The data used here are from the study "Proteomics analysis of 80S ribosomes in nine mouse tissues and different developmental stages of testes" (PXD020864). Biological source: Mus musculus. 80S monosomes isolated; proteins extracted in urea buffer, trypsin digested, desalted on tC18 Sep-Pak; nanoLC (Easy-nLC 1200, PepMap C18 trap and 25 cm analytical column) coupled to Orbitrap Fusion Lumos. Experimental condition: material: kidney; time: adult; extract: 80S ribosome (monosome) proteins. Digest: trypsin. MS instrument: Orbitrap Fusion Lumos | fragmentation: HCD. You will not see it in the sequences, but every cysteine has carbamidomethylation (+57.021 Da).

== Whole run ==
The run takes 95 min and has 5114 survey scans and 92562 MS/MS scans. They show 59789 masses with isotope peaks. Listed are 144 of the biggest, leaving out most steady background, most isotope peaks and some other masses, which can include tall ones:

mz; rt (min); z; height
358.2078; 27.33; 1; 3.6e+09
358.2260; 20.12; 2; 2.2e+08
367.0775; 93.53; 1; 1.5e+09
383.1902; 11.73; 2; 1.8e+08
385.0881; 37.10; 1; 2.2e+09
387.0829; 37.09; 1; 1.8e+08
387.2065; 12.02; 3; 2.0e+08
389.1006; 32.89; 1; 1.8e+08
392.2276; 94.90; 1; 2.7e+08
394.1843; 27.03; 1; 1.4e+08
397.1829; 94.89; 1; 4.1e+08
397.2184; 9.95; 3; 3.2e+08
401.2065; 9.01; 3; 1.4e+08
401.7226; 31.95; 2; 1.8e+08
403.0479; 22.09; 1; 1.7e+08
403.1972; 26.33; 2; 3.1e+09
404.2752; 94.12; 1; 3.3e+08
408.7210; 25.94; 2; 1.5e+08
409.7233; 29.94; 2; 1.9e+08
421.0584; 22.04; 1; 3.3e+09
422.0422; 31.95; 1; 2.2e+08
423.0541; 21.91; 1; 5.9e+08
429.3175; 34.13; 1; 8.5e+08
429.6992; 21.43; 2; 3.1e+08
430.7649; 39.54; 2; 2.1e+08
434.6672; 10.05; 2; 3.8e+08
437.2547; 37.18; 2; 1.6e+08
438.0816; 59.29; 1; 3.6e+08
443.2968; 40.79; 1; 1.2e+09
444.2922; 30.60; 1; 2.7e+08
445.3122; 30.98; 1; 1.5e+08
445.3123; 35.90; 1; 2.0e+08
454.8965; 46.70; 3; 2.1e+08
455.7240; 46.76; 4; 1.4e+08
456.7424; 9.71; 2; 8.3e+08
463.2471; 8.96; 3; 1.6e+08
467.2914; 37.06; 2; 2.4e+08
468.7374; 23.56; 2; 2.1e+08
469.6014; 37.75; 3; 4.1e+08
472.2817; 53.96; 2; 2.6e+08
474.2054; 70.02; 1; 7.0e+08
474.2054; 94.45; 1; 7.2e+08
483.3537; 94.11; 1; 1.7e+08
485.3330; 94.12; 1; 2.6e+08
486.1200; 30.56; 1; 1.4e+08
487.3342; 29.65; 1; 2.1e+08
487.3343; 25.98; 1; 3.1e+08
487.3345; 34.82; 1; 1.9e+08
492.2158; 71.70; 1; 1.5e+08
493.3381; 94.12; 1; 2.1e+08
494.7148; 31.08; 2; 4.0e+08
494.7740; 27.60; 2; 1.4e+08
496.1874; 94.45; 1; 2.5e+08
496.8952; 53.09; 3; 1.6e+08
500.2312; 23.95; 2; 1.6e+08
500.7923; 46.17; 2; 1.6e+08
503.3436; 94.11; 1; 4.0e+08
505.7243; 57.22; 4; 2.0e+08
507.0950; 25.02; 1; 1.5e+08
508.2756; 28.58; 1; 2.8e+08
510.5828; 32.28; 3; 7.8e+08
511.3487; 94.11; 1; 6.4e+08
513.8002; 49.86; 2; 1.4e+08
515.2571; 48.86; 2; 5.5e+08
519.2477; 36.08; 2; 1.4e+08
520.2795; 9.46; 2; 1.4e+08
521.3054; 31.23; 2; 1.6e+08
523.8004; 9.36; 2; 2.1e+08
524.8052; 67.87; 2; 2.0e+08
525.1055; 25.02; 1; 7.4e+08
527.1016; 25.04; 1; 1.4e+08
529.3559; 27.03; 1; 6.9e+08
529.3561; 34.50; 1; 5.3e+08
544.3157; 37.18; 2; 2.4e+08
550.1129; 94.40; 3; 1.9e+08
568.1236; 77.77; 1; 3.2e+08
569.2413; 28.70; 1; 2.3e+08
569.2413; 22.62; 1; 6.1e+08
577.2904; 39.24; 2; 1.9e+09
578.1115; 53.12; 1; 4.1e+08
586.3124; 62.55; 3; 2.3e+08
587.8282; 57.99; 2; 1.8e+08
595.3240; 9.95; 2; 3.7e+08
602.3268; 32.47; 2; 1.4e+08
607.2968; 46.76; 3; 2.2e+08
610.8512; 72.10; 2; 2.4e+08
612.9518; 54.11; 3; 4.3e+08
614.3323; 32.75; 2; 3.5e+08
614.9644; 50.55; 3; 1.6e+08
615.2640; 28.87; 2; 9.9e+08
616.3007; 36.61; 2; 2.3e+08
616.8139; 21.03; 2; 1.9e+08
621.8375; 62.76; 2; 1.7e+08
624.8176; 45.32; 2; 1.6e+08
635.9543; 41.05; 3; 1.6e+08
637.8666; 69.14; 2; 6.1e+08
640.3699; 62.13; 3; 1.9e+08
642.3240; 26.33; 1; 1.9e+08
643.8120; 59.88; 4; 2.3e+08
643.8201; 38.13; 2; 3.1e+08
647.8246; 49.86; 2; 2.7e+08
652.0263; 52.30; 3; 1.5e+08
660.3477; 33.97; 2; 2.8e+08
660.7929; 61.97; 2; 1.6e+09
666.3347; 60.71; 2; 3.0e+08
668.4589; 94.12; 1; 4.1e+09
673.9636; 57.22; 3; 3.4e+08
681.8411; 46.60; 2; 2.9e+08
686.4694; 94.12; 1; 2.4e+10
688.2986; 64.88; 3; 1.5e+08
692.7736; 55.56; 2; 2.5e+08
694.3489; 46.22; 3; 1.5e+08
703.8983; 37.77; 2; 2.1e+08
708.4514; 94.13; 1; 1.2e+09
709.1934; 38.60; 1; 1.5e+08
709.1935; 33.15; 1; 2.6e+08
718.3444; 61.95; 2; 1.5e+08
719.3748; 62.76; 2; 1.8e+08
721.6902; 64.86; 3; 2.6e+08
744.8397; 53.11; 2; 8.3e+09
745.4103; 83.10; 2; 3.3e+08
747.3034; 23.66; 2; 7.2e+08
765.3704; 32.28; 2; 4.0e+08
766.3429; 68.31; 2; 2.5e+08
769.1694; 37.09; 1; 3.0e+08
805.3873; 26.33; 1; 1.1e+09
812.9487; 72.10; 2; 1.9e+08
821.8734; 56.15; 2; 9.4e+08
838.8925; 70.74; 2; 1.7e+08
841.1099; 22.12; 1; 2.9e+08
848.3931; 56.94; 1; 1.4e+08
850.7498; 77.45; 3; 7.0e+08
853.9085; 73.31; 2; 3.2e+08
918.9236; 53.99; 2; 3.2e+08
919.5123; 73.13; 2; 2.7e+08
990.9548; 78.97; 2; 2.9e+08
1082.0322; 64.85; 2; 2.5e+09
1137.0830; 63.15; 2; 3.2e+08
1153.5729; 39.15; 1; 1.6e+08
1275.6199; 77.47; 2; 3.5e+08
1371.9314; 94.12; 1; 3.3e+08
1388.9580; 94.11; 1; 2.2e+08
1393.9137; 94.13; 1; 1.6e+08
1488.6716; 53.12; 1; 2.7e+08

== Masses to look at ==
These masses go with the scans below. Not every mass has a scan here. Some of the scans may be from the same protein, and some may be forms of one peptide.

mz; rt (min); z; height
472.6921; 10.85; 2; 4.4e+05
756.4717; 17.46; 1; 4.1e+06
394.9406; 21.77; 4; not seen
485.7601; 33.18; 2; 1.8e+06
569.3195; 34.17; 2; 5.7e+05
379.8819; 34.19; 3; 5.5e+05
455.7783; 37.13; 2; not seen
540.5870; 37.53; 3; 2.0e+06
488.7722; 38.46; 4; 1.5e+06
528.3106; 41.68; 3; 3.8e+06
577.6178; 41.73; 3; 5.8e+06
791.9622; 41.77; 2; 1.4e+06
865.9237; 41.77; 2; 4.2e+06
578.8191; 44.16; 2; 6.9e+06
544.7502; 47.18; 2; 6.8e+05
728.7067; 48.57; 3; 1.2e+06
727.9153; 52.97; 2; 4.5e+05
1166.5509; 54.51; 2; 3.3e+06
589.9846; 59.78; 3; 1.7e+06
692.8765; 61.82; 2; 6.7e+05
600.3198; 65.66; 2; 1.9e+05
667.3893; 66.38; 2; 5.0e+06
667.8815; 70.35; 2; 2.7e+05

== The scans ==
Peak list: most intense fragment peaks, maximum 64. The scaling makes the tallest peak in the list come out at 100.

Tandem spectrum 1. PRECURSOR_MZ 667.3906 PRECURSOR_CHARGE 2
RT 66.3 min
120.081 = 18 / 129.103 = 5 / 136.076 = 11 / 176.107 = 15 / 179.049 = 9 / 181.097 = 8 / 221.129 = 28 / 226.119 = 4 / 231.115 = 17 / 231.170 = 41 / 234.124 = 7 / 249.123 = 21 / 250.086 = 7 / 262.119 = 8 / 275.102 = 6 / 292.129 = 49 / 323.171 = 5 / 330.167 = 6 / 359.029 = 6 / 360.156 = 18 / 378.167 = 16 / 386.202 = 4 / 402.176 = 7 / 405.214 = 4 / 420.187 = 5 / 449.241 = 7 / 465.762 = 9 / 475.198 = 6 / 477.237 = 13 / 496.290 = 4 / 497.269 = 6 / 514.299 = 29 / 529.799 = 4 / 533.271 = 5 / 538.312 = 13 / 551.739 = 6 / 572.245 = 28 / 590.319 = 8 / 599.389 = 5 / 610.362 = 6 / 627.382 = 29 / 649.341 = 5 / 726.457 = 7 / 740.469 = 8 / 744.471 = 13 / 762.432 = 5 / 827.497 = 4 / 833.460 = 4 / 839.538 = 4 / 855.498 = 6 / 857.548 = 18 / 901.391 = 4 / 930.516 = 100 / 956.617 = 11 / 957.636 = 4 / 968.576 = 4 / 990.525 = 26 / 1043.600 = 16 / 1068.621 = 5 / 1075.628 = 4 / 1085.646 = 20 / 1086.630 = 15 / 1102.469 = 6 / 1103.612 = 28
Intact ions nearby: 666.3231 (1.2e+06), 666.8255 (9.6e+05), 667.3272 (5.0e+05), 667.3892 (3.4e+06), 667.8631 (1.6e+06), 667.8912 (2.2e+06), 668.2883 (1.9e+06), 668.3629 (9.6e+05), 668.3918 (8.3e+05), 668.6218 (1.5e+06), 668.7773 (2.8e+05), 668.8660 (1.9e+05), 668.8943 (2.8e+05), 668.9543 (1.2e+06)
Putative peptide: FTEVLKTNGLLV
Posterior probability: 99%
From: Large ribosomal subunit protein uL13 (Rpl13a, P19253)
Peaks accounted for:
120.081  F immonium
221.129  a2
231.115  b2-H2O
231.170  y2
249.123  b2
330.167  TEV internal
360.156  b3-H2O
378.167  b3
386.202  TNGL internal
449.241  a4
477.237  b4
590.319  b5
726.457  y7-H2O
744.471  y7
839.538  y8-H2O
857.548  y8
956.617  y9
990.525  b9
1068.621  y10-NH3
1085.646  y10
1103.612  b10
Looks chimeric with: YQIPALAQAGFR, charge 2, m/z 667.86; its peaks: b2 292.129, b3 405.214, y6 649.341, y7 762.432, y8 833.460, y9 930.516, y10 1043.600

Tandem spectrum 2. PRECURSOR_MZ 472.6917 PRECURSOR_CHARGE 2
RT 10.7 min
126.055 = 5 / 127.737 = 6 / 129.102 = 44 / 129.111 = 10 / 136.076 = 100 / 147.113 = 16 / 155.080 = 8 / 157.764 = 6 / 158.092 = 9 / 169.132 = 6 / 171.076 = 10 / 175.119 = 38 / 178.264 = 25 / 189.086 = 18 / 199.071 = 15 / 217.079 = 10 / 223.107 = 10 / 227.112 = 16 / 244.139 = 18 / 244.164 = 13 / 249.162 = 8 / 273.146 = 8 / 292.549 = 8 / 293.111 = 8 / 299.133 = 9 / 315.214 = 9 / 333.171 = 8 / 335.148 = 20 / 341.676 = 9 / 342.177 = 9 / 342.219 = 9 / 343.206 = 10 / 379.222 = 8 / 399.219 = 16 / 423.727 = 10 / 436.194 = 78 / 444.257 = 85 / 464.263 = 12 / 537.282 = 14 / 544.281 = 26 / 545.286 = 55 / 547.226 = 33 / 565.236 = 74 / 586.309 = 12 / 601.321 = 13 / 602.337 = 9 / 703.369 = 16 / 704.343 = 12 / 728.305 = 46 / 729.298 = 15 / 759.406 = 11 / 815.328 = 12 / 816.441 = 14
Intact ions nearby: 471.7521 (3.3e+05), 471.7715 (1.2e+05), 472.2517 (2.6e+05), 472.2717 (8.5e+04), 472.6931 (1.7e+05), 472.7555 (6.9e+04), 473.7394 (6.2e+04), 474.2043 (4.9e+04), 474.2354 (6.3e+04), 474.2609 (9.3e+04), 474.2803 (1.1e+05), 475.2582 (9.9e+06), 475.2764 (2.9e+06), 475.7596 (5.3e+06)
Putative peptide: ESYETCR
Posterior probability: 99%
From: Small ribosomal subunit protein bS21m (Mrps21, P58059)
Peaks accounted for:
129.111  R immonium
136.076  Y immonium
158.092  y1-NH3
175.119  y1
189.086  a2
199.071  b2-H2O
217.079  b2
293.111  YE internal
335.148  y2
436.194  y3
547.226  y4-H2O
565.236  y4
728.305  y5
815.328  y6

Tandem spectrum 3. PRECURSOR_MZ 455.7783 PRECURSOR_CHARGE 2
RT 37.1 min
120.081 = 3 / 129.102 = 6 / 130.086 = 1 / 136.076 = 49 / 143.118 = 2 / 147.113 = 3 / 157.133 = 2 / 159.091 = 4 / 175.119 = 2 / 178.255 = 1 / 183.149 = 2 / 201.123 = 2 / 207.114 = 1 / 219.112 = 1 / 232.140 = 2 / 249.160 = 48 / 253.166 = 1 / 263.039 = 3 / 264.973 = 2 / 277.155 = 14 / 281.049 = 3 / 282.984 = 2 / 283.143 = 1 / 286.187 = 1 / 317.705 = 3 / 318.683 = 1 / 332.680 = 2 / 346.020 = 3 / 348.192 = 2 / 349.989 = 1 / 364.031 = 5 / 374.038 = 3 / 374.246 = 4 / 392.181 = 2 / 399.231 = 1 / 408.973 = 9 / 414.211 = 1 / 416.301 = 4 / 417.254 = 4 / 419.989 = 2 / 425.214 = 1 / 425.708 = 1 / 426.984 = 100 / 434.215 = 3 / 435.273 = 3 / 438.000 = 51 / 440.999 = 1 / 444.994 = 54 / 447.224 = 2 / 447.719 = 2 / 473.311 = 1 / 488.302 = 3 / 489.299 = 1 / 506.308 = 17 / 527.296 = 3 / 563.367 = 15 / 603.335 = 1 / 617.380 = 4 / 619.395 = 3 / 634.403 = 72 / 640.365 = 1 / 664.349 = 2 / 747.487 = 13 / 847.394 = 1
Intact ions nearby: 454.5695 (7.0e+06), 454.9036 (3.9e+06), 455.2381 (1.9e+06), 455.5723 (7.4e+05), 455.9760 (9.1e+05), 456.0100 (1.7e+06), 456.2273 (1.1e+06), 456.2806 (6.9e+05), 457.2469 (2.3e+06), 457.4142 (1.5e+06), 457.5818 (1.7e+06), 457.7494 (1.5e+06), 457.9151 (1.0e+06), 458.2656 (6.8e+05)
Putative peptide: YLAFLRK
Posterior probability: 99%
From: Large ribosomal subunit protein uL13 (Rpl13a, P19253)
Peaks accounted for:
120.081  F immonium
129.102  y1-H2O
130.086  y1-NH3
136.076  Y immonium
147.113  y1
219.112  AF internal
249.160  a2
277.155  b2
286.187  y2-NH3
317.705  y5++
348.192  b3
374.246  y6++
416.301  y3
563.367  y4
617.380  y5-NH3
634.403  y5
747.487  y6

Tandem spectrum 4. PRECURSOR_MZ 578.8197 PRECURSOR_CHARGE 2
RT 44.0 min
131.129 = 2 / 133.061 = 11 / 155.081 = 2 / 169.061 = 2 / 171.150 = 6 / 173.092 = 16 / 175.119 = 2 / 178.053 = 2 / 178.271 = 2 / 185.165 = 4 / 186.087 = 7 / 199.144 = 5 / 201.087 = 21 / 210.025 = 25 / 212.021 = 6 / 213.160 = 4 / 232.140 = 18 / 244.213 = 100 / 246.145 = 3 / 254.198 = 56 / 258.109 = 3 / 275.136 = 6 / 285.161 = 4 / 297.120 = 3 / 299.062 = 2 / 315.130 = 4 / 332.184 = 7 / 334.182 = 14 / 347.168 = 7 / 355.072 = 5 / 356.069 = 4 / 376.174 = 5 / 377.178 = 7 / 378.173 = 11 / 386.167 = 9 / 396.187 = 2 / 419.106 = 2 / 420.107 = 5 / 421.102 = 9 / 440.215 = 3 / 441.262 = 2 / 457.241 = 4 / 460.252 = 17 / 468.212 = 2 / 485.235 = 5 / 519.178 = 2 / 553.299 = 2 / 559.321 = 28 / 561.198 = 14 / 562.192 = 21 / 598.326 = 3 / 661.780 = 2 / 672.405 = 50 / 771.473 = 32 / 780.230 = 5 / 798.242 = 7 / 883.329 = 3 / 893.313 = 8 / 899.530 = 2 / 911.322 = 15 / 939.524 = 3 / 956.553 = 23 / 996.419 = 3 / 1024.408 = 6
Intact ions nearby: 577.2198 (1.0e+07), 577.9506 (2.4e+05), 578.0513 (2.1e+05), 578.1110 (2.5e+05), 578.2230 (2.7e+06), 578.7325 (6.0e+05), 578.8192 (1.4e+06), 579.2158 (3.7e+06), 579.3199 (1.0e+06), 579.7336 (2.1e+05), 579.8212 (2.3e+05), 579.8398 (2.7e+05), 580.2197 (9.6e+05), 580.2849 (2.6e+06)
Putative peptide: AEGQVLVLDGR
Posterior probability: 99%
From: Large ribosomal subunit protein uL13 (Rpl13a, P19253)
Peaks accounted for:
173.092  a2
175.119  y1
201.087  b2
232.140  y2
258.109  b3
297.120  EGQ-H2O internal
315.130  EGQ internal
347.168  y3
386.167  b4
441.262  y8-H2O++
457.241  a5
460.252  y4
468.212  b5-NH3
485.235  b5
559.321  y5
598.326  b6
672.405  y6
771.473  y7
899.530  y8
939.524  y9-NH3
956.553  y9

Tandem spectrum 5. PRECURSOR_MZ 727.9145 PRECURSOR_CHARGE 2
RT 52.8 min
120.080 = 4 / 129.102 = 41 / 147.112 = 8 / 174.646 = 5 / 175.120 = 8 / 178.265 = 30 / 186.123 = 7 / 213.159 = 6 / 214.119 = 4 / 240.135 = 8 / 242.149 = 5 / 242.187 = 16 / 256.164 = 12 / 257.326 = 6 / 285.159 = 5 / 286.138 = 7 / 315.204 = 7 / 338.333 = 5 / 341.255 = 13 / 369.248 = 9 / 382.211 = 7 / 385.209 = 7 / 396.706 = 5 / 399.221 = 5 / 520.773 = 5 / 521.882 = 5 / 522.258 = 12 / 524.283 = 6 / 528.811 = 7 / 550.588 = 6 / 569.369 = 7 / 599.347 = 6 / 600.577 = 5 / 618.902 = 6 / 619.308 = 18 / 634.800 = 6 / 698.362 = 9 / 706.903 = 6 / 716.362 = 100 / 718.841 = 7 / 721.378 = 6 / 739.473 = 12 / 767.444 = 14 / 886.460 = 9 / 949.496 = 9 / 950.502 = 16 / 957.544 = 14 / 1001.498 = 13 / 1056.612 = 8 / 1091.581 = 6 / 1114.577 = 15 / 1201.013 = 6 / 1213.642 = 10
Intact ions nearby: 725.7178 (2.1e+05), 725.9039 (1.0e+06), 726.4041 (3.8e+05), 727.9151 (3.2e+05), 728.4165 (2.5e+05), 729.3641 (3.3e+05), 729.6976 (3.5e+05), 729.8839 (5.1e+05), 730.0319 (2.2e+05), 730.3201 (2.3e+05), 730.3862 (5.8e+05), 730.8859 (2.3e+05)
Putative peptide: LKVLDGIPPPYDK
Posterior probability: 99%
From: Large ribosomal subunit protein uL13 (Rpl13a, P19253)
Peaks accounted for:
129.102  y1-H2O
147.112  y1
213.159  VL internal
242.187  b2
286.138  LDG internal
341.255  b3
385.209  VLDG internal
522.258  y4
569.369  b5
619.308  y5
698.362  y6-H2O
716.362  y6
739.473  b7
886.460  y8
1001.498  y9
1114.577  y10
1213.642  y11

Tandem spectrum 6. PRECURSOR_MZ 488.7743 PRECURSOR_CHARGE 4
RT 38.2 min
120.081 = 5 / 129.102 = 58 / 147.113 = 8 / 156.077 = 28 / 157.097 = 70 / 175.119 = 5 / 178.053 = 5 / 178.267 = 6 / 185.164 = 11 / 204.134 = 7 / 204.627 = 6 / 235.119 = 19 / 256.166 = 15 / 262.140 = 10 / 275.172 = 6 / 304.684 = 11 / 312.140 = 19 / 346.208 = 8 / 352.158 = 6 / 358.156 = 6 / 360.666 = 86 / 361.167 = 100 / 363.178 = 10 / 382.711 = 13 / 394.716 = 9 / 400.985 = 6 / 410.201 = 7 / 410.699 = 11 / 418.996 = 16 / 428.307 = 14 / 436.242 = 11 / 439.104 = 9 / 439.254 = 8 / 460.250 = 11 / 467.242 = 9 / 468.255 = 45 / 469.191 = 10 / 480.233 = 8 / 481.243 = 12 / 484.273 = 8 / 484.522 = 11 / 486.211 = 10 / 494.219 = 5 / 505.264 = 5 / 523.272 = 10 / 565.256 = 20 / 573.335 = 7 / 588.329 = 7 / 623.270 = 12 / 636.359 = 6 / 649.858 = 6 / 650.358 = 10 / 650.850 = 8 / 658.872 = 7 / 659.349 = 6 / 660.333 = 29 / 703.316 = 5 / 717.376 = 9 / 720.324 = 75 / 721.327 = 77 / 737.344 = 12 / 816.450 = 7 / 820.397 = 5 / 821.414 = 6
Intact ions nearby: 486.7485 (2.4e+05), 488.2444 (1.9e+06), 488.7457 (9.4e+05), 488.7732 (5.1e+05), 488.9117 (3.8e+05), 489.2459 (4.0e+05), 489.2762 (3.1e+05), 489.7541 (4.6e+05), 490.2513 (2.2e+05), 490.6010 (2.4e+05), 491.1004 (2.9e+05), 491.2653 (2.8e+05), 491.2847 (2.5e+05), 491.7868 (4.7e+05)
Putative peptide: ARAHSIQIMKVEEIAAGK
Posterior probability: 90%
From: Large ribosomal subunit protein eL20 (Rpl18a, P62717)
Peaks accounted for:
129.102  y1-H2O
147.113  y1
204.134  y2
262.140  b5++
275.172  y3
346.208  y4
382.711  b7++
436.242  b4
439.254  b8++
484.273  precursor-H2O++++
484.522  precursor-NH3++++
505.264  b5-H2O
523.272  b5
588.329  y6
636.359  b6
649.858  y12-H2O++
650.358  y12-NH3++
658.872  y12++
717.376  y7
816.450  y8

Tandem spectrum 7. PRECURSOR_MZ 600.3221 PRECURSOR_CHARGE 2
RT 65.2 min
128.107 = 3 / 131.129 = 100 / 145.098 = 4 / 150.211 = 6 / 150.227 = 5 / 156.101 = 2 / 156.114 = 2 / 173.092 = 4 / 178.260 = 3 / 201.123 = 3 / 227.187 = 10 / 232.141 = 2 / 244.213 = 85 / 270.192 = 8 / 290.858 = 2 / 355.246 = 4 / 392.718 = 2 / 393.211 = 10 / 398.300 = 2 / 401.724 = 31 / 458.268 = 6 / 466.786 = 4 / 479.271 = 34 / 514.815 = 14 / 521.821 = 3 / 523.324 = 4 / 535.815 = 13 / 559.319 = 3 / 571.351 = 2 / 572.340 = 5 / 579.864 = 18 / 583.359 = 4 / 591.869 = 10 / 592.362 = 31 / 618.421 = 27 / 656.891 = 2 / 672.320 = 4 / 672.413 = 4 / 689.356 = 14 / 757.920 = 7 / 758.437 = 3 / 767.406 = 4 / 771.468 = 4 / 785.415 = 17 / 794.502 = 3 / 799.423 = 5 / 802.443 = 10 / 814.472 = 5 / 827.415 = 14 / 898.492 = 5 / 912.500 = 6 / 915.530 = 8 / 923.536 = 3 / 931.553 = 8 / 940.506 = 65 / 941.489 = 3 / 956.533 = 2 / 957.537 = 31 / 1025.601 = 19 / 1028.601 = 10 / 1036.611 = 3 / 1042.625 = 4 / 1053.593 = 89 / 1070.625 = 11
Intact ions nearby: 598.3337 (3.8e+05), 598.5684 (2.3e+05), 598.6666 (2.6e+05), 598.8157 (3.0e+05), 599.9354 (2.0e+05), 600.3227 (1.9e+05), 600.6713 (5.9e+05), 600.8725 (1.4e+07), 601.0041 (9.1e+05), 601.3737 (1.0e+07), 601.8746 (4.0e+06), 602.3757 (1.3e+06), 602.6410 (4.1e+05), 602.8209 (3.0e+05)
Putative peptide: (carb)-AEGQVLVLDGR
Posterior probability: 35%
From: Large ribosomal subunit protein uL13 (Rpl13a, P19253), if the peptide is right
Peaks accounted for:
232.141  y2
559.319  y5
672.413  y6
771.468  y7

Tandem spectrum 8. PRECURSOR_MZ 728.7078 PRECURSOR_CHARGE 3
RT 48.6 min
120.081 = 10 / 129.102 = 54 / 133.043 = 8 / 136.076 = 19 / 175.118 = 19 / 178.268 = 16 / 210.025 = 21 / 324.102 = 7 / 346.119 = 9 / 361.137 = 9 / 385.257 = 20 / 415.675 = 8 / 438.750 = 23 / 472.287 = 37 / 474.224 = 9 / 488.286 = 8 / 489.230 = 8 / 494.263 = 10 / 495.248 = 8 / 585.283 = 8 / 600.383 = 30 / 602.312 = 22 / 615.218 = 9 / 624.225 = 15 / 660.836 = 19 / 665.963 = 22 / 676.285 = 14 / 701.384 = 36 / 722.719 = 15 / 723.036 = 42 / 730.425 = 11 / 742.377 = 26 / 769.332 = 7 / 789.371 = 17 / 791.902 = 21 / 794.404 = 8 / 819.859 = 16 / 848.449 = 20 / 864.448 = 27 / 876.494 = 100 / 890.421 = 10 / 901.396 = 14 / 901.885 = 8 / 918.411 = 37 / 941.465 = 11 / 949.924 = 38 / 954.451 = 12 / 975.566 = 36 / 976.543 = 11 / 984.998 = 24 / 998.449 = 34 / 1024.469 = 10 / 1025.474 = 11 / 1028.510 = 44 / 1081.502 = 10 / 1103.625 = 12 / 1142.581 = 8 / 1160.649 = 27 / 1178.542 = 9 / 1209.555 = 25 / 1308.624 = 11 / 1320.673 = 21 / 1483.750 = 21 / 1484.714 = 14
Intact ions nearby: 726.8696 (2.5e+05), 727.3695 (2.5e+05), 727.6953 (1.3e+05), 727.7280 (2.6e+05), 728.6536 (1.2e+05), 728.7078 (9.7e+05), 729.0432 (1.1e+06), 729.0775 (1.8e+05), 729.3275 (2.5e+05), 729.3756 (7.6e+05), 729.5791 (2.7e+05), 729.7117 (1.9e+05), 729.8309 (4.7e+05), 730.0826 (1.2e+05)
Putative peptide: KSSGEIVYCGQVFEKSPLR
Posterior probability: 99%
From: Large ribosomal subunit protein eL20 (Rpl18a, P62717)
Peaks accounted for:
120.081  F immonium
133.043  C(cam) immonium
136.076  Y immonium
175.118  y1
324.102  YC internal
346.119  CGQ internal
361.137  SSGE internal
385.257  y3
438.750  y7++
472.287  y4
488.286  y8++
489.230  b5
585.283  b6-NH3
600.383  y5
602.312  b6
660.836  y11++
701.384  b7
723.036  precursor-NH3+++
742.377  y12++
791.902  y13++
848.449  y14++
864.448  b8
876.494  y7
941.465  y16++
975.566  y8
984.998  y17++
1024.469  b9
1025.474  b9 iso1
1028.510  y18++
1081.502  b10
1103.625  y9
1160.649  y10
1209.555  b11
1308.624  b12
1320.673  y11
1483.750  y12

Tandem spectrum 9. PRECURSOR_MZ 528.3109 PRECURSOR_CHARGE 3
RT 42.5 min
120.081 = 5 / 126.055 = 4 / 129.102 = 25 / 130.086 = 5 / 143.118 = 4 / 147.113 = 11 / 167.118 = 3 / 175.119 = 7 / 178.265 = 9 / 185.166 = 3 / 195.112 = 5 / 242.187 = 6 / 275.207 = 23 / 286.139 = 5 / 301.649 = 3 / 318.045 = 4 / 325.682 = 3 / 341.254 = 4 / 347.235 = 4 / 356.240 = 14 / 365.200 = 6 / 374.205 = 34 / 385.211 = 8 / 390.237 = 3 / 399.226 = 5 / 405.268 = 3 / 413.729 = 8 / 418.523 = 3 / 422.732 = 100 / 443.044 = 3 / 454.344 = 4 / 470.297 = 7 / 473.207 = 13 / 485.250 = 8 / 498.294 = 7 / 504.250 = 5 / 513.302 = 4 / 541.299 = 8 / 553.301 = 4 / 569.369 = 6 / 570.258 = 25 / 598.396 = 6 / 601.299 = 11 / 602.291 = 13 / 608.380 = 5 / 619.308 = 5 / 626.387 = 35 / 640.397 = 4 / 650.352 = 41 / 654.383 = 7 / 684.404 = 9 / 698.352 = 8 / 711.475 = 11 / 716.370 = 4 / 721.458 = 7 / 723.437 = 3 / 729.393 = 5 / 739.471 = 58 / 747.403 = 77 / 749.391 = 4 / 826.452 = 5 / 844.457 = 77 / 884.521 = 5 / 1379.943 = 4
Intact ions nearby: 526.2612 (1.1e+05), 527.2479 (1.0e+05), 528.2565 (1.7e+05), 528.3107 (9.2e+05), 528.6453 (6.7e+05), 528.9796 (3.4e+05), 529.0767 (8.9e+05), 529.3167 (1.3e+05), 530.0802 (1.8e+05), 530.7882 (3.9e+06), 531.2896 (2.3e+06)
Against scan 5, the neutral mass is about 128.10 Da heavier. Recurring here: scan 5's b2, b3, b5, b7 and y1. Moved by the same mass: scan 5's y4 to 650.352 (y5 here), y5 to 747.403 (y6 here), y6 to 844.457 (y7 here).
Putative peptide: LKVLDGIPPPYDKK
Posterior probability: 99%
From: Large ribosomal subunit protein uL13 (Rpl13a, P19253)
Peaks accounted for:
129.102  y1-H2O
130.086  y1-NH3
147.113  y1
167.118  PP-CO internal
195.112  PP internal
242.187  b2
275.207  y2
286.139  LDG internal
325.682  y5++
341.254  b3
365.200  y6-H2O++
374.205  y6++
385.211  VLDG internal
390.237  y3
399.226  LDGI internal
413.729  y7-H2O++
422.732  y7++
454.344  b4
553.301  y4
569.369  b5
570.258  PPPYD internal
598.396  a6
601.299  PPYDK internal
608.380  b6-H2O
626.387  b6
650.352  y5
698.352  PPPYDK internal
711.475  a7
721.458  b7-H2O
729.393  y6-H2O
739.471  b7
747.403  y6
826.452  y7-H2O
844.457  y7

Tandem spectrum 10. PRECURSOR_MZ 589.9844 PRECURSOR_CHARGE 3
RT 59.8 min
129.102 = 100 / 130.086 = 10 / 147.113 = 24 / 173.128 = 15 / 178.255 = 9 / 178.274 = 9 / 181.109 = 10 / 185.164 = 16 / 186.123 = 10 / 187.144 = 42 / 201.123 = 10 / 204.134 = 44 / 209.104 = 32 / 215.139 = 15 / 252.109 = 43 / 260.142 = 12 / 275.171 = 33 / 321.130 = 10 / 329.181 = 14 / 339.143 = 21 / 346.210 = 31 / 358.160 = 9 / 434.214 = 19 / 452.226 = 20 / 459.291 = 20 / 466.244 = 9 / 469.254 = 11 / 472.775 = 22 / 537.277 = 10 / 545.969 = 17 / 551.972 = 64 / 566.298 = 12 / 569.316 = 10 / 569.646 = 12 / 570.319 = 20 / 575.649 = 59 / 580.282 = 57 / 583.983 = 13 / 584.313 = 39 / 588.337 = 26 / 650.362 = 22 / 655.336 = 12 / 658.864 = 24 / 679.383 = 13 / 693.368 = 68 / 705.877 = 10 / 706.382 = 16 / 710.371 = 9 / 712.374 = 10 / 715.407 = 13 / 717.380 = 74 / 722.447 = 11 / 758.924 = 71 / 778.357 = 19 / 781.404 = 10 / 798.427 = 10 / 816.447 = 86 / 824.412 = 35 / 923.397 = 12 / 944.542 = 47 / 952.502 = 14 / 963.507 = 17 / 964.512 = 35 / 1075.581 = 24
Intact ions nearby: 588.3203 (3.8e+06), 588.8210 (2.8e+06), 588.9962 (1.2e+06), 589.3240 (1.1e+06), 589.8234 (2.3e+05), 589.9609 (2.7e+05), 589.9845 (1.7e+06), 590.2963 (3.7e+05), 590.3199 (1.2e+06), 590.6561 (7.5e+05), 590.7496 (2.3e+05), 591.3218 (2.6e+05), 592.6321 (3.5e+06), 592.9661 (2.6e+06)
Compared with scan 6, the neutral mass is about 184.14 Da lighter. The peaks in common include that scan's y1, y2, y3, y4, y6, y7, y8 and y12++. Shifted by that mass: that scan's b4 to 252.109 (b2 here), b5 to 339.143 (b3 here), b6 to 452.226 (b4 here).
Putative peptide: (carb)-AHSIQIMKVEEIAAGK
Posterior probability: 80%
From: Large ribosomal subunit protein eL20 (Rpl18a, P62717), if the peptide is right
Peaks accounted for:
129.102  y1-H2O
130.086  y1-NH3
147.113  y1
173.128  SI-CO internal
186.123  y2-H2O
201.123  SI internal
204.134  y2
252.109  b2
260.142  MK internal
275.171  y3
321.130  b3-H2O
329.181  y4-NH3
339.143  b3
346.210  y4
358.160  VEE internal
434.214  b4-H2O
452.226  b4
459.291  y5
466.244  HSIQ internal
472.775  y9++
551.972  y15+++
570.319  y6-H2O
580.282  b5
583.983  precursor-H2O+++
584.313  precursor-NH3+++
588.337  y6
655.336  b11++
658.864  y12++
693.368  b6
715.407  y13++
717.380  y7
758.924  y14++
798.427  y8-H2O
816.447  y8
824.412  b7
944.542  y9
952.502  b8
1075.581  y10

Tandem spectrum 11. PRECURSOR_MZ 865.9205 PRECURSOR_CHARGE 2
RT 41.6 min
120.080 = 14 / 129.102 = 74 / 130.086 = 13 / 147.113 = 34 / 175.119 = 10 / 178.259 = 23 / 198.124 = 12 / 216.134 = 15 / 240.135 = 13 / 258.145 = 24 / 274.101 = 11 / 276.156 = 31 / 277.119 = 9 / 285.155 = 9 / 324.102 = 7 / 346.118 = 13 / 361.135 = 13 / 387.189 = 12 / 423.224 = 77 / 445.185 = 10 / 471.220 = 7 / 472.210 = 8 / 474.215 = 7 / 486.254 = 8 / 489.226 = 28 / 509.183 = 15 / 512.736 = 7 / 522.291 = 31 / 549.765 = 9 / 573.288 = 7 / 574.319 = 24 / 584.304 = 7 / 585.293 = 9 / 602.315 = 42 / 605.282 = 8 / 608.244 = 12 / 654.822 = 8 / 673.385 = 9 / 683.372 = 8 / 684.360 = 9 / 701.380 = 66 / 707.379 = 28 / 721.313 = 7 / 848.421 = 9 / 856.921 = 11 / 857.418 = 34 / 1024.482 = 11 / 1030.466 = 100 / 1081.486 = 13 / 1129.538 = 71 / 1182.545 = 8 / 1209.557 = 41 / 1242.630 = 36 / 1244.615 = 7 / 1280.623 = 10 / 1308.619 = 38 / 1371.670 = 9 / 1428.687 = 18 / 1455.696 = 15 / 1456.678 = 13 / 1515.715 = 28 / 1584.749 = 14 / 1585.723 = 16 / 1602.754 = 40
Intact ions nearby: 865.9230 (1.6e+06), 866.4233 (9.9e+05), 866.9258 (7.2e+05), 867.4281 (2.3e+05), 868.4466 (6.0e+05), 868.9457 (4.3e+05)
Compared with scan 8, this peptide measures about 453.28 Da lighter. Recurring here: that scan's b5, b6, b7, b9, b10, b11 and b12. Shifted by that mass: that scan's y5 to 147.113 (y1 here), y7 to 423.224 (y3 here), y8 to 522.291 (y4 here), y10 to 707.379 (y6 here), y12 to 1030.466 (y8 here).
Putative peptide: KSSGEIVYCGQVFEK
Posterior probability: 99%
From: Large ribosomal subunit protein eL20 (Rpl18a, P62717)
Peaks accounted for:
120.080  F immonium
129.102  y1-H2O
130.086  y1-NH3
147.113  y1
198.124  b2-H2O
216.134  b2
258.145  y2-H2O
274.101  SGE internal
276.156  y2
277.119  FE internal
285.155  b3-H2O
324.102  YC internal
346.118  CGQ internal
361.135  SSGE internal
387.189  SGEI internal
423.224  y3
445.185  CGQV internal
471.220  b5-H2O
472.210  b5-NH3
489.226  b5
509.183  YCGQ internal
512.736  b9++
522.291  y4
574.319  a6
584.304  b6-H2O
585.293  b6-NH3
602.315  b6
605.282  b11++
654.822  b12++
673.385  a7
683.372  b7-H2O
684.360  b7-NH3
701.380  b7
707.379  y6
856.921  precursor-H2O++
857.418  precursor-NH3++
1024.482  b9
1030.466  y8
1081.486  b10
1129.538  y9
1209.557  b11
1242.630  y10
1280.623  a12
1308.619  b12
1371.670  y11
1428.687  y12
1455.696  b13
1515.715  y13
1584.749  b14
1585.723  y14-NH3
1602.754  y14

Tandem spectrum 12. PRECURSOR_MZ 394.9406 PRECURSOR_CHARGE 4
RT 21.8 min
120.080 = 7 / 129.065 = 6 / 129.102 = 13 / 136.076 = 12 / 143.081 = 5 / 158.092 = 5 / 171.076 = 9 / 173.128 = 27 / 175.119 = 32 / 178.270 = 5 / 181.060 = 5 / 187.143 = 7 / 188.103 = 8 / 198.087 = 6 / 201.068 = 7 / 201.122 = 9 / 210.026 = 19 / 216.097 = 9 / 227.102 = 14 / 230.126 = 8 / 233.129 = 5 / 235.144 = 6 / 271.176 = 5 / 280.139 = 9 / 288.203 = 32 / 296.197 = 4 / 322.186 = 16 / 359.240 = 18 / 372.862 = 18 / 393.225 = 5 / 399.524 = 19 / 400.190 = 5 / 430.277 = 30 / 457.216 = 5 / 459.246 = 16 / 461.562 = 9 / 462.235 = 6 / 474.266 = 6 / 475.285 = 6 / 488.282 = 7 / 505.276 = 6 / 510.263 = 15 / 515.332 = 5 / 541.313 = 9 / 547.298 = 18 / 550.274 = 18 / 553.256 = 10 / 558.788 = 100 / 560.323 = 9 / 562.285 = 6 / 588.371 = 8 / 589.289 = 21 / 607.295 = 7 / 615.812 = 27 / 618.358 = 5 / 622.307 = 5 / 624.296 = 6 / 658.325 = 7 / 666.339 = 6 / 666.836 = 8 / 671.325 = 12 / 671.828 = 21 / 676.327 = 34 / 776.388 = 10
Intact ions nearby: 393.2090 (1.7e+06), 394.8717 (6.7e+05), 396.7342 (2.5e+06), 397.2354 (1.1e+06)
Putative peptide: MNTNPSRGPYHFR
Posterior probability: 99%
From: Large ribosomal subunit protein uL13 (Rpl13a, P19253)
Peaks accounted for:
120.080  F immonium
136.076  Y immonium
158.092  y1-NH3
175.119  y1
230.126  y3++
322.186  y2
372.862  y9+++
459.246  y3
510.263  y8++
550.274  y9-NH3++
558.788  y9++
607.295  y10-NH3++
615.812  y10++
622.307  y4
666.339  y11++
666.836  y11++ iso1
776.388  y6

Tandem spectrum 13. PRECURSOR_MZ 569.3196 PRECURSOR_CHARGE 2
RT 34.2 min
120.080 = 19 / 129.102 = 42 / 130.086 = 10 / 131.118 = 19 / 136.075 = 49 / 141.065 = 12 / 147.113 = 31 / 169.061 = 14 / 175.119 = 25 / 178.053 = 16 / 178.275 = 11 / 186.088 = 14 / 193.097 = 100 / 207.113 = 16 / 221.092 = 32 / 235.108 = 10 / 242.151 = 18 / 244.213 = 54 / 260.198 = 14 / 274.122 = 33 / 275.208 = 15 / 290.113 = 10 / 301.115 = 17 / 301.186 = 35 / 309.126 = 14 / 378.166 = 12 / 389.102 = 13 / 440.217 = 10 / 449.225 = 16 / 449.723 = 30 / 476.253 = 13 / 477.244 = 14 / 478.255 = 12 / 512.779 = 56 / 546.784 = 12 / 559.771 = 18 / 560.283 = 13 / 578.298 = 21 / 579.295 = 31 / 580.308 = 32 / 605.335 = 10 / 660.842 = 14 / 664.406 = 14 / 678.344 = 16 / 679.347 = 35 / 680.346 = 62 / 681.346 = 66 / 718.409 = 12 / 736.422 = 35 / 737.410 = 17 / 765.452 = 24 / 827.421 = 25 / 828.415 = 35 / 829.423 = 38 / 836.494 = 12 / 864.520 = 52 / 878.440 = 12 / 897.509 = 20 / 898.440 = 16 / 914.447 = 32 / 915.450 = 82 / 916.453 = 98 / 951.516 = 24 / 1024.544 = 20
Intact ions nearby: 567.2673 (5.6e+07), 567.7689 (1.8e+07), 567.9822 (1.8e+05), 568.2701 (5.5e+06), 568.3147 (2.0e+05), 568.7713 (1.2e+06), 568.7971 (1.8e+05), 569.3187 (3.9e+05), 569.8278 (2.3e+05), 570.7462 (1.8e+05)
Putative peptide: ICKFTEVLK
Posterior probability: 99%
From: Large ribosomal subunit protein uL13 (Rpl13a, P19253)
Peaks accounted for:
120.080  F immonium
129.102  y1-H2O
130.086  y1-NH3
147.113  y1
260.198  y2
274.122  b2
512.779  y8++
718.409  y6-H2O
736.422  y6
864.520  y7
878.440  b7
1024.544  y8

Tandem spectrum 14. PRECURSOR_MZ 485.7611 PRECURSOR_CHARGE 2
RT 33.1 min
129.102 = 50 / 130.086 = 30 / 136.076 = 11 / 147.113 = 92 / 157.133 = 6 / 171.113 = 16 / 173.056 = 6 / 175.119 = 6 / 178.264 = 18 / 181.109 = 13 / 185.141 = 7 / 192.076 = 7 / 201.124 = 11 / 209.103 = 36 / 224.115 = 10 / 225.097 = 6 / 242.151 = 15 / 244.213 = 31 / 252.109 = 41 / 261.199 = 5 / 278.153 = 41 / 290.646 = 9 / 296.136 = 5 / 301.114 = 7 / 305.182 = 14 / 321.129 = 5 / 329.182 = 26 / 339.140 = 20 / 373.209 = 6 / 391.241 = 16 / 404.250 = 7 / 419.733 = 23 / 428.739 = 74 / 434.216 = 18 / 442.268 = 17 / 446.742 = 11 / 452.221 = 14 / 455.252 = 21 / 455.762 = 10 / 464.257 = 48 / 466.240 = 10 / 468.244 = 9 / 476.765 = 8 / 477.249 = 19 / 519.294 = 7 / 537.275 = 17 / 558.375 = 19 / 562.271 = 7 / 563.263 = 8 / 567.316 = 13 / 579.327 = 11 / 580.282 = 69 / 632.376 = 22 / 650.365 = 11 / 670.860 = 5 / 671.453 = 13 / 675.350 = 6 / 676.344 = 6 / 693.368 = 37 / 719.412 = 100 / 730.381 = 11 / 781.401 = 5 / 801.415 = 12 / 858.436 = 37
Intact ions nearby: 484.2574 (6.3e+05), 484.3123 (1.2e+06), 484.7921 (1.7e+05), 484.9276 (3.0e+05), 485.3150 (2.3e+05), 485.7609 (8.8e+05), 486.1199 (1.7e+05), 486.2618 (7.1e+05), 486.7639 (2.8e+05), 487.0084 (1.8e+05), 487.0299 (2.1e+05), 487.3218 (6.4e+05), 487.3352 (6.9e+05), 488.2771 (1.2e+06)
Putative peptide: (carb)-AHSIQIMK
Posterior probability: 90%
From: Large ribosomal subunit protein eL20 (Rpl18a, P62717)
Peaks accounted for:
129.102  y1-H2O
130.086  y1-NH3
147.113  y1
201.124  SI internal
224.115  a2
225.097  HS internal
242.151  IQ internal
252.109  b2
278.153  y2
290.646  b5++
321.129  b3-H2O
329.182  SIQ internal
339.140  b3
391.241  y3
419.733  y7-H2O++
428.739  y7++
434.216  b4-H2O
442.268  SIQI internal
452.221  b4
466.240  HSIQ internal
477.249  precursor-NH3++
519.294  y4
562.271  b5-H2O
563.263  b5-NH3
580.282  b5
632.376  y5
675.350  b6-H2O
676.344  b6-NH3
693.368  b6
719.412  y6

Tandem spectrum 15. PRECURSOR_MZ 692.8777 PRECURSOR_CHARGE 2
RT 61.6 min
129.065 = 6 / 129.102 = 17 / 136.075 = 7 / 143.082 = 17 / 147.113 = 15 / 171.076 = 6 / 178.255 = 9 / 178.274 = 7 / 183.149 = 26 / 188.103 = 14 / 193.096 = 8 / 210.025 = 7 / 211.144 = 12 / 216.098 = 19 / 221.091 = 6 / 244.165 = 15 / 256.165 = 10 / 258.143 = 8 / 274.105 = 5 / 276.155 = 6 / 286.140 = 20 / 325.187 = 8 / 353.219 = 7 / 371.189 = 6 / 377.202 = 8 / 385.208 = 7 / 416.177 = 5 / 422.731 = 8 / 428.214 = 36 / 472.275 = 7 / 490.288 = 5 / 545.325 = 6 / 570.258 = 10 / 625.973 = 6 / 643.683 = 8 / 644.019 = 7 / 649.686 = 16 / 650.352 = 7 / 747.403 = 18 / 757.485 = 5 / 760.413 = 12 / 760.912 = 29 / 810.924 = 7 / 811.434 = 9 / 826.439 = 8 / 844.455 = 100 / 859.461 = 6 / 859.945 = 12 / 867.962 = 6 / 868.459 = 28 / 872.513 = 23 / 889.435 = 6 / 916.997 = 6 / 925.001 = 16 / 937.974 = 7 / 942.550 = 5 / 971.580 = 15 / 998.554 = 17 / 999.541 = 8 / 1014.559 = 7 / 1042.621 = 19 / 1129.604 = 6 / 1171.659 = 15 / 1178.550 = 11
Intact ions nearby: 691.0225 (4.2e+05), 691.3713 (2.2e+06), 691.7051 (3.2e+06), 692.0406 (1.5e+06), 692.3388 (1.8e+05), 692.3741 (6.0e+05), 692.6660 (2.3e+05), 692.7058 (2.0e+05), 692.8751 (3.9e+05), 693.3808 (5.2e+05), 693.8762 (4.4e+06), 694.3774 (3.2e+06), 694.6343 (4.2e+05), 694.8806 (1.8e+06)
Against scan 9, the neutral mass is about 198.17 Da lighter. The peaks in common include that scan's y1, y5, y6, y7 and y7++. Shifted by that mass: that scan's b3 to 143.082 (b1 here), b5 to 371.189 (b3 here), b6 to 428.214 (b4 here).
Putative peptide: (carb)-VLDGIPPPYDKK
Posterior probability: 90%
From: Large ribosomal subunit protein uL13 (Rpl13a, P19253)
Peaks accounted for:
129.102  y1-H2O
136.075  Y immonium
143.082  b1
147.113  y1
256.165  b2
286.140  LDG internal
371.189  b3
422.731  y7++
428.214  b4
570.258  PPPYD internal
650.352  y5
747.403  y6
826.439  y7-H2O
844.455  y7
1014.559  y9

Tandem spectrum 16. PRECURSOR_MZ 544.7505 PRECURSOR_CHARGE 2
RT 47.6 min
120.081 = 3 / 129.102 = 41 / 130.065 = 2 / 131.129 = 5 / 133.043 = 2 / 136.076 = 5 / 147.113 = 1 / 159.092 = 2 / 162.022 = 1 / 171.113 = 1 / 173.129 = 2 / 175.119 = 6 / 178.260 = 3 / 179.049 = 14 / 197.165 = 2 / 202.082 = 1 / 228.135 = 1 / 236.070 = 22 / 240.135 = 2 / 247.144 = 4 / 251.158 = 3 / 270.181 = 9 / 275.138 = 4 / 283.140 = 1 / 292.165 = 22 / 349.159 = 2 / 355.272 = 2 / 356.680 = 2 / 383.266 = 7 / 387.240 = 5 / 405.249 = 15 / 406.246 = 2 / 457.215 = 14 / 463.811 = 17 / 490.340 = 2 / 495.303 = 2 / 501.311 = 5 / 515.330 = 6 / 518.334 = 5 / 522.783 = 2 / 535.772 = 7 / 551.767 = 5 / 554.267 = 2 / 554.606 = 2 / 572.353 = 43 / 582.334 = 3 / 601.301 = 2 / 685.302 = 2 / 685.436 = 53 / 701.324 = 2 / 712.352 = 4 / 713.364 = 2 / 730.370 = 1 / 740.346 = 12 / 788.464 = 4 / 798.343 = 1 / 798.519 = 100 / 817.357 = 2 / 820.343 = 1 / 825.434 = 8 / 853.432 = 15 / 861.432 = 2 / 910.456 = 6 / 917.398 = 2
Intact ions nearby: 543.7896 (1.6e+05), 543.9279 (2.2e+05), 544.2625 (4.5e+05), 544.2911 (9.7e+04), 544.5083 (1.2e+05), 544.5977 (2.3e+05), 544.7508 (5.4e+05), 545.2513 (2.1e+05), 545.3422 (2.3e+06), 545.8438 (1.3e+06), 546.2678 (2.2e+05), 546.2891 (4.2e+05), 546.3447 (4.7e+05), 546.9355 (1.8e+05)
Putative peptide: NRADPWLGC
Posterior probability: 99%
From: Small ribosomal subunit protein bS21m (Mrps21, P58059)
Peaks accounted for:
133.043  C(cam) immonium
159.092  W immonium
179.049  y1
236.070  y2
457.215  b4
554.267  b5
712.352  a6
740.346  b6
825.434  a7
853.432  b7
910.456  b8
Looks chimeric with: YKLLGGLAVR, charge 2, m/z 545.34; its peaks: y1 175.119, b2 292.165, b3 405.249, y5 515.330, b4 518.334, y6 572.353, y7 685.436, y8 798.519

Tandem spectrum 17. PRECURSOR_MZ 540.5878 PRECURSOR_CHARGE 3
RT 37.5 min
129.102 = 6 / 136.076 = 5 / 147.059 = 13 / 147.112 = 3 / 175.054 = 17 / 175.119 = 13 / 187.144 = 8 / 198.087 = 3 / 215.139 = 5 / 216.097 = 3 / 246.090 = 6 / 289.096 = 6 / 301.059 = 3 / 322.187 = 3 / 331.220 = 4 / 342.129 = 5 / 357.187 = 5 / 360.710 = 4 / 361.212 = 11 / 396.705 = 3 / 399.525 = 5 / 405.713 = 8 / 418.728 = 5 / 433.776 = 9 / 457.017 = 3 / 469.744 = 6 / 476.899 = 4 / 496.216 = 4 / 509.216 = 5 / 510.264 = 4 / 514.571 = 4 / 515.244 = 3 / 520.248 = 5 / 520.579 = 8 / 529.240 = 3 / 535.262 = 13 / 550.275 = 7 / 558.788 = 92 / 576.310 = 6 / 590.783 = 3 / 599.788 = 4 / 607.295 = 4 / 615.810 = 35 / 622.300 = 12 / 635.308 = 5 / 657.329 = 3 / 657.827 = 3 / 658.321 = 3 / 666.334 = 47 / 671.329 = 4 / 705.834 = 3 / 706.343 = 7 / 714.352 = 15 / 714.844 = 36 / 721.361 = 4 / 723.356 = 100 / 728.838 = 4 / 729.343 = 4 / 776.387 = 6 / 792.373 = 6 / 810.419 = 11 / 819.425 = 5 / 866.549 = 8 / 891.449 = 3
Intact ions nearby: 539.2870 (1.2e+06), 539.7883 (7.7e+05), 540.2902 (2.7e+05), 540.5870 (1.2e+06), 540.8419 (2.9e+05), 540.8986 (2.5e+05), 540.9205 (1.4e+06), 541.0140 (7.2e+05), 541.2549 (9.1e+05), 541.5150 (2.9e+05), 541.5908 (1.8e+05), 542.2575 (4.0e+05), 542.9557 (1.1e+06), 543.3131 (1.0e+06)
Against scan 12, this peptide measures about 43.01 Da heavier. Recurring here: scan 12's y1, y2, y6, y8++, y9++, y10++ and y11++.
Putative peptide: (carb)-MNTNPSRGPYHFR
Posterior probability: 90%
From: Large ribosomal subunit protein uL13 (Rpl13a, P19253)
Peaks accounted for:
136.076  Y immonium
147.059  a1
175.054  b1
175.119  y1
198.087  NT-H2O internal
216.097  NT internal
289.096  b2
322.187  y2
510.264  y8++
550.275  y9-NH3++
558.788  y9++
607.295  y10-NH3++
615.810  y10++
657.329  y11-H2O++
657.827  y11-NH3++
666.334  y11++
714.352  y12-H2O++
714.844  y12-NH3++
723.356  y12++
776.387  y6

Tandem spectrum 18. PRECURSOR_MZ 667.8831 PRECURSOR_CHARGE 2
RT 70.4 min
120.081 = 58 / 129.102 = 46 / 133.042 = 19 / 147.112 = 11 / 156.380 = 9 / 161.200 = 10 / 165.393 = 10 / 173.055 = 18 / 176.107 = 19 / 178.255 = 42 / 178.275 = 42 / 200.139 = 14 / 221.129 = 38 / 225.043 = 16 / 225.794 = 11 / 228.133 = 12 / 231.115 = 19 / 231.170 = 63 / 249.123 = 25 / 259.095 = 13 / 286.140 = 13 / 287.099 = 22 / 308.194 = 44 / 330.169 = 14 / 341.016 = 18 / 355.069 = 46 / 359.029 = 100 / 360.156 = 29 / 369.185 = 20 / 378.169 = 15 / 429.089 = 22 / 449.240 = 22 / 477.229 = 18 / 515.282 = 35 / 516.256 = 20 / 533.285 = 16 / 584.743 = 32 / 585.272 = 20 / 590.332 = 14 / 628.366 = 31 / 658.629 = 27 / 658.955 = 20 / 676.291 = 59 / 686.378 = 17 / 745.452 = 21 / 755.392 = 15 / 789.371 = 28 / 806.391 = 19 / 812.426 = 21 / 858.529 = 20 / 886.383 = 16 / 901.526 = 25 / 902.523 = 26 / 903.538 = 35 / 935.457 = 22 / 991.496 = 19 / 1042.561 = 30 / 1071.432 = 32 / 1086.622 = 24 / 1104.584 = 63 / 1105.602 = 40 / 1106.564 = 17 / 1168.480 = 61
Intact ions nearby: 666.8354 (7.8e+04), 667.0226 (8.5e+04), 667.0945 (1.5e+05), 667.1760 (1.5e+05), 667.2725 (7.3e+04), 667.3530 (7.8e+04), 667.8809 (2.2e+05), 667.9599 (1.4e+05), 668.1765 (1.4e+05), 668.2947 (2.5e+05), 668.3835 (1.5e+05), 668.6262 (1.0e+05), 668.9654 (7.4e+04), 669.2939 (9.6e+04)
Compared with scan 1, this peptide measures about 0.99 Da heavier. Shared peaks include that scan's b2, b3, b4 and y2. Shifted by that mass: scan 1's b9 to 991.496, b10 to 1104.584, y7 to 745.452, y8 to 858.529, y10 to 1086.622.
Putative peptide: FTEVLKTN(deam)GLLV
Posterior probability: 95%
From: Large ribosomal subunit protein uL13 (Rpl13a, P19253)
Peaks accounted for:
120.081  F immonium
221.129  a2
231.115  b2-H2O
231.170  y2
249.123  b2
286.140  N(deam)GL internal
360.156  b3-H2O
378.169  b3
449.240  a4
477.229  b4
745.452  y7
858.529  y8
991.496  b9
1086.622  y10
1104.584  b10

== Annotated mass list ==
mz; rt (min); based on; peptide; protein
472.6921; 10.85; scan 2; ESYETCR; Mrps21
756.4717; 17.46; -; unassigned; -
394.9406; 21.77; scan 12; MNTNPSRGPYHFR; Rpl13a
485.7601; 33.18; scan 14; (carb)-AHSIQIMK; Rpl18a
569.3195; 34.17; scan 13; ICKFTEVLK; Rpl13a
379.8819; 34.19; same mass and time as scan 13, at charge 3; ICKFTEVLK; Rpl13a
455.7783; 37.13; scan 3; YLAFLRK; Rpl13a
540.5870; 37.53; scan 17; (carb)-MNTNPSRGPYHFR; Rpl13a
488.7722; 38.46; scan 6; ARAHSIQIMKVEEIAAGK; Rpl18a
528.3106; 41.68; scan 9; LKVLDGIPPPYDKK; Rpl13a
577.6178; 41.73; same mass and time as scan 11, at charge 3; KSSGEIVYCGQVFEK; Rpl18a
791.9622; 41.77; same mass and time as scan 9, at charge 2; LKVLDGIPPPYDKK; Rpl13a
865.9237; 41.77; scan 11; KSSGEIVYCGQVFEK; Rpl18a
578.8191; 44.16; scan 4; AEGQVLVLDGR; Rpl13a
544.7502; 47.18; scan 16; NRADPWLGC; Mrps21
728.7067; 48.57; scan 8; KSSGEIVYCGQVFEKSPLR; Rpl18a
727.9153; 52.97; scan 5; LKVLDGIPPPYDK; Rpl13a
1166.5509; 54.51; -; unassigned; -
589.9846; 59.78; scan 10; (carb)-AHSIQIMKVEEIAAGK (uncertain); Rpl18a, if the peptide is right
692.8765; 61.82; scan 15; (carb)-VLDGIPPPYDKK; Rpl13a
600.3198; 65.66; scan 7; (carb)-AEGQVLVLDGR (only a guess); Rpl13a, if the peptide is right
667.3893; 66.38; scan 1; FTEVLKTNGLLV; Rpl13a
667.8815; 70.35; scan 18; FTEVLKTN(deam)GLLV; Rpl13a

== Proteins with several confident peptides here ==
- Scans 1, 3, 4, 5, 9, 12, 13, 15, 17 and 18: 8 peptides of Large ribosomal subunit protein uL13 (Rpl13a, P19253). These scans cover residues 2-12, 54-60, 62-74, 102-115 and 189-203 of its 203 residues. Scan 7 may belong here too.
- Scans 2 and 16: 2 peptides of Small ribosomal subunit protein bS21m (Mrps21, P58059). These scans cover residues 55-61 and 79-87 of its 87 residues.
- Scans 6, 8, 11 and 14: 4 peptides of Large ribosomal subunit protein eL20 (Rpl18a, P62717). These scans cover residues 56-74 and 119-136 of its 176 residues. Scan 10 may belong here too.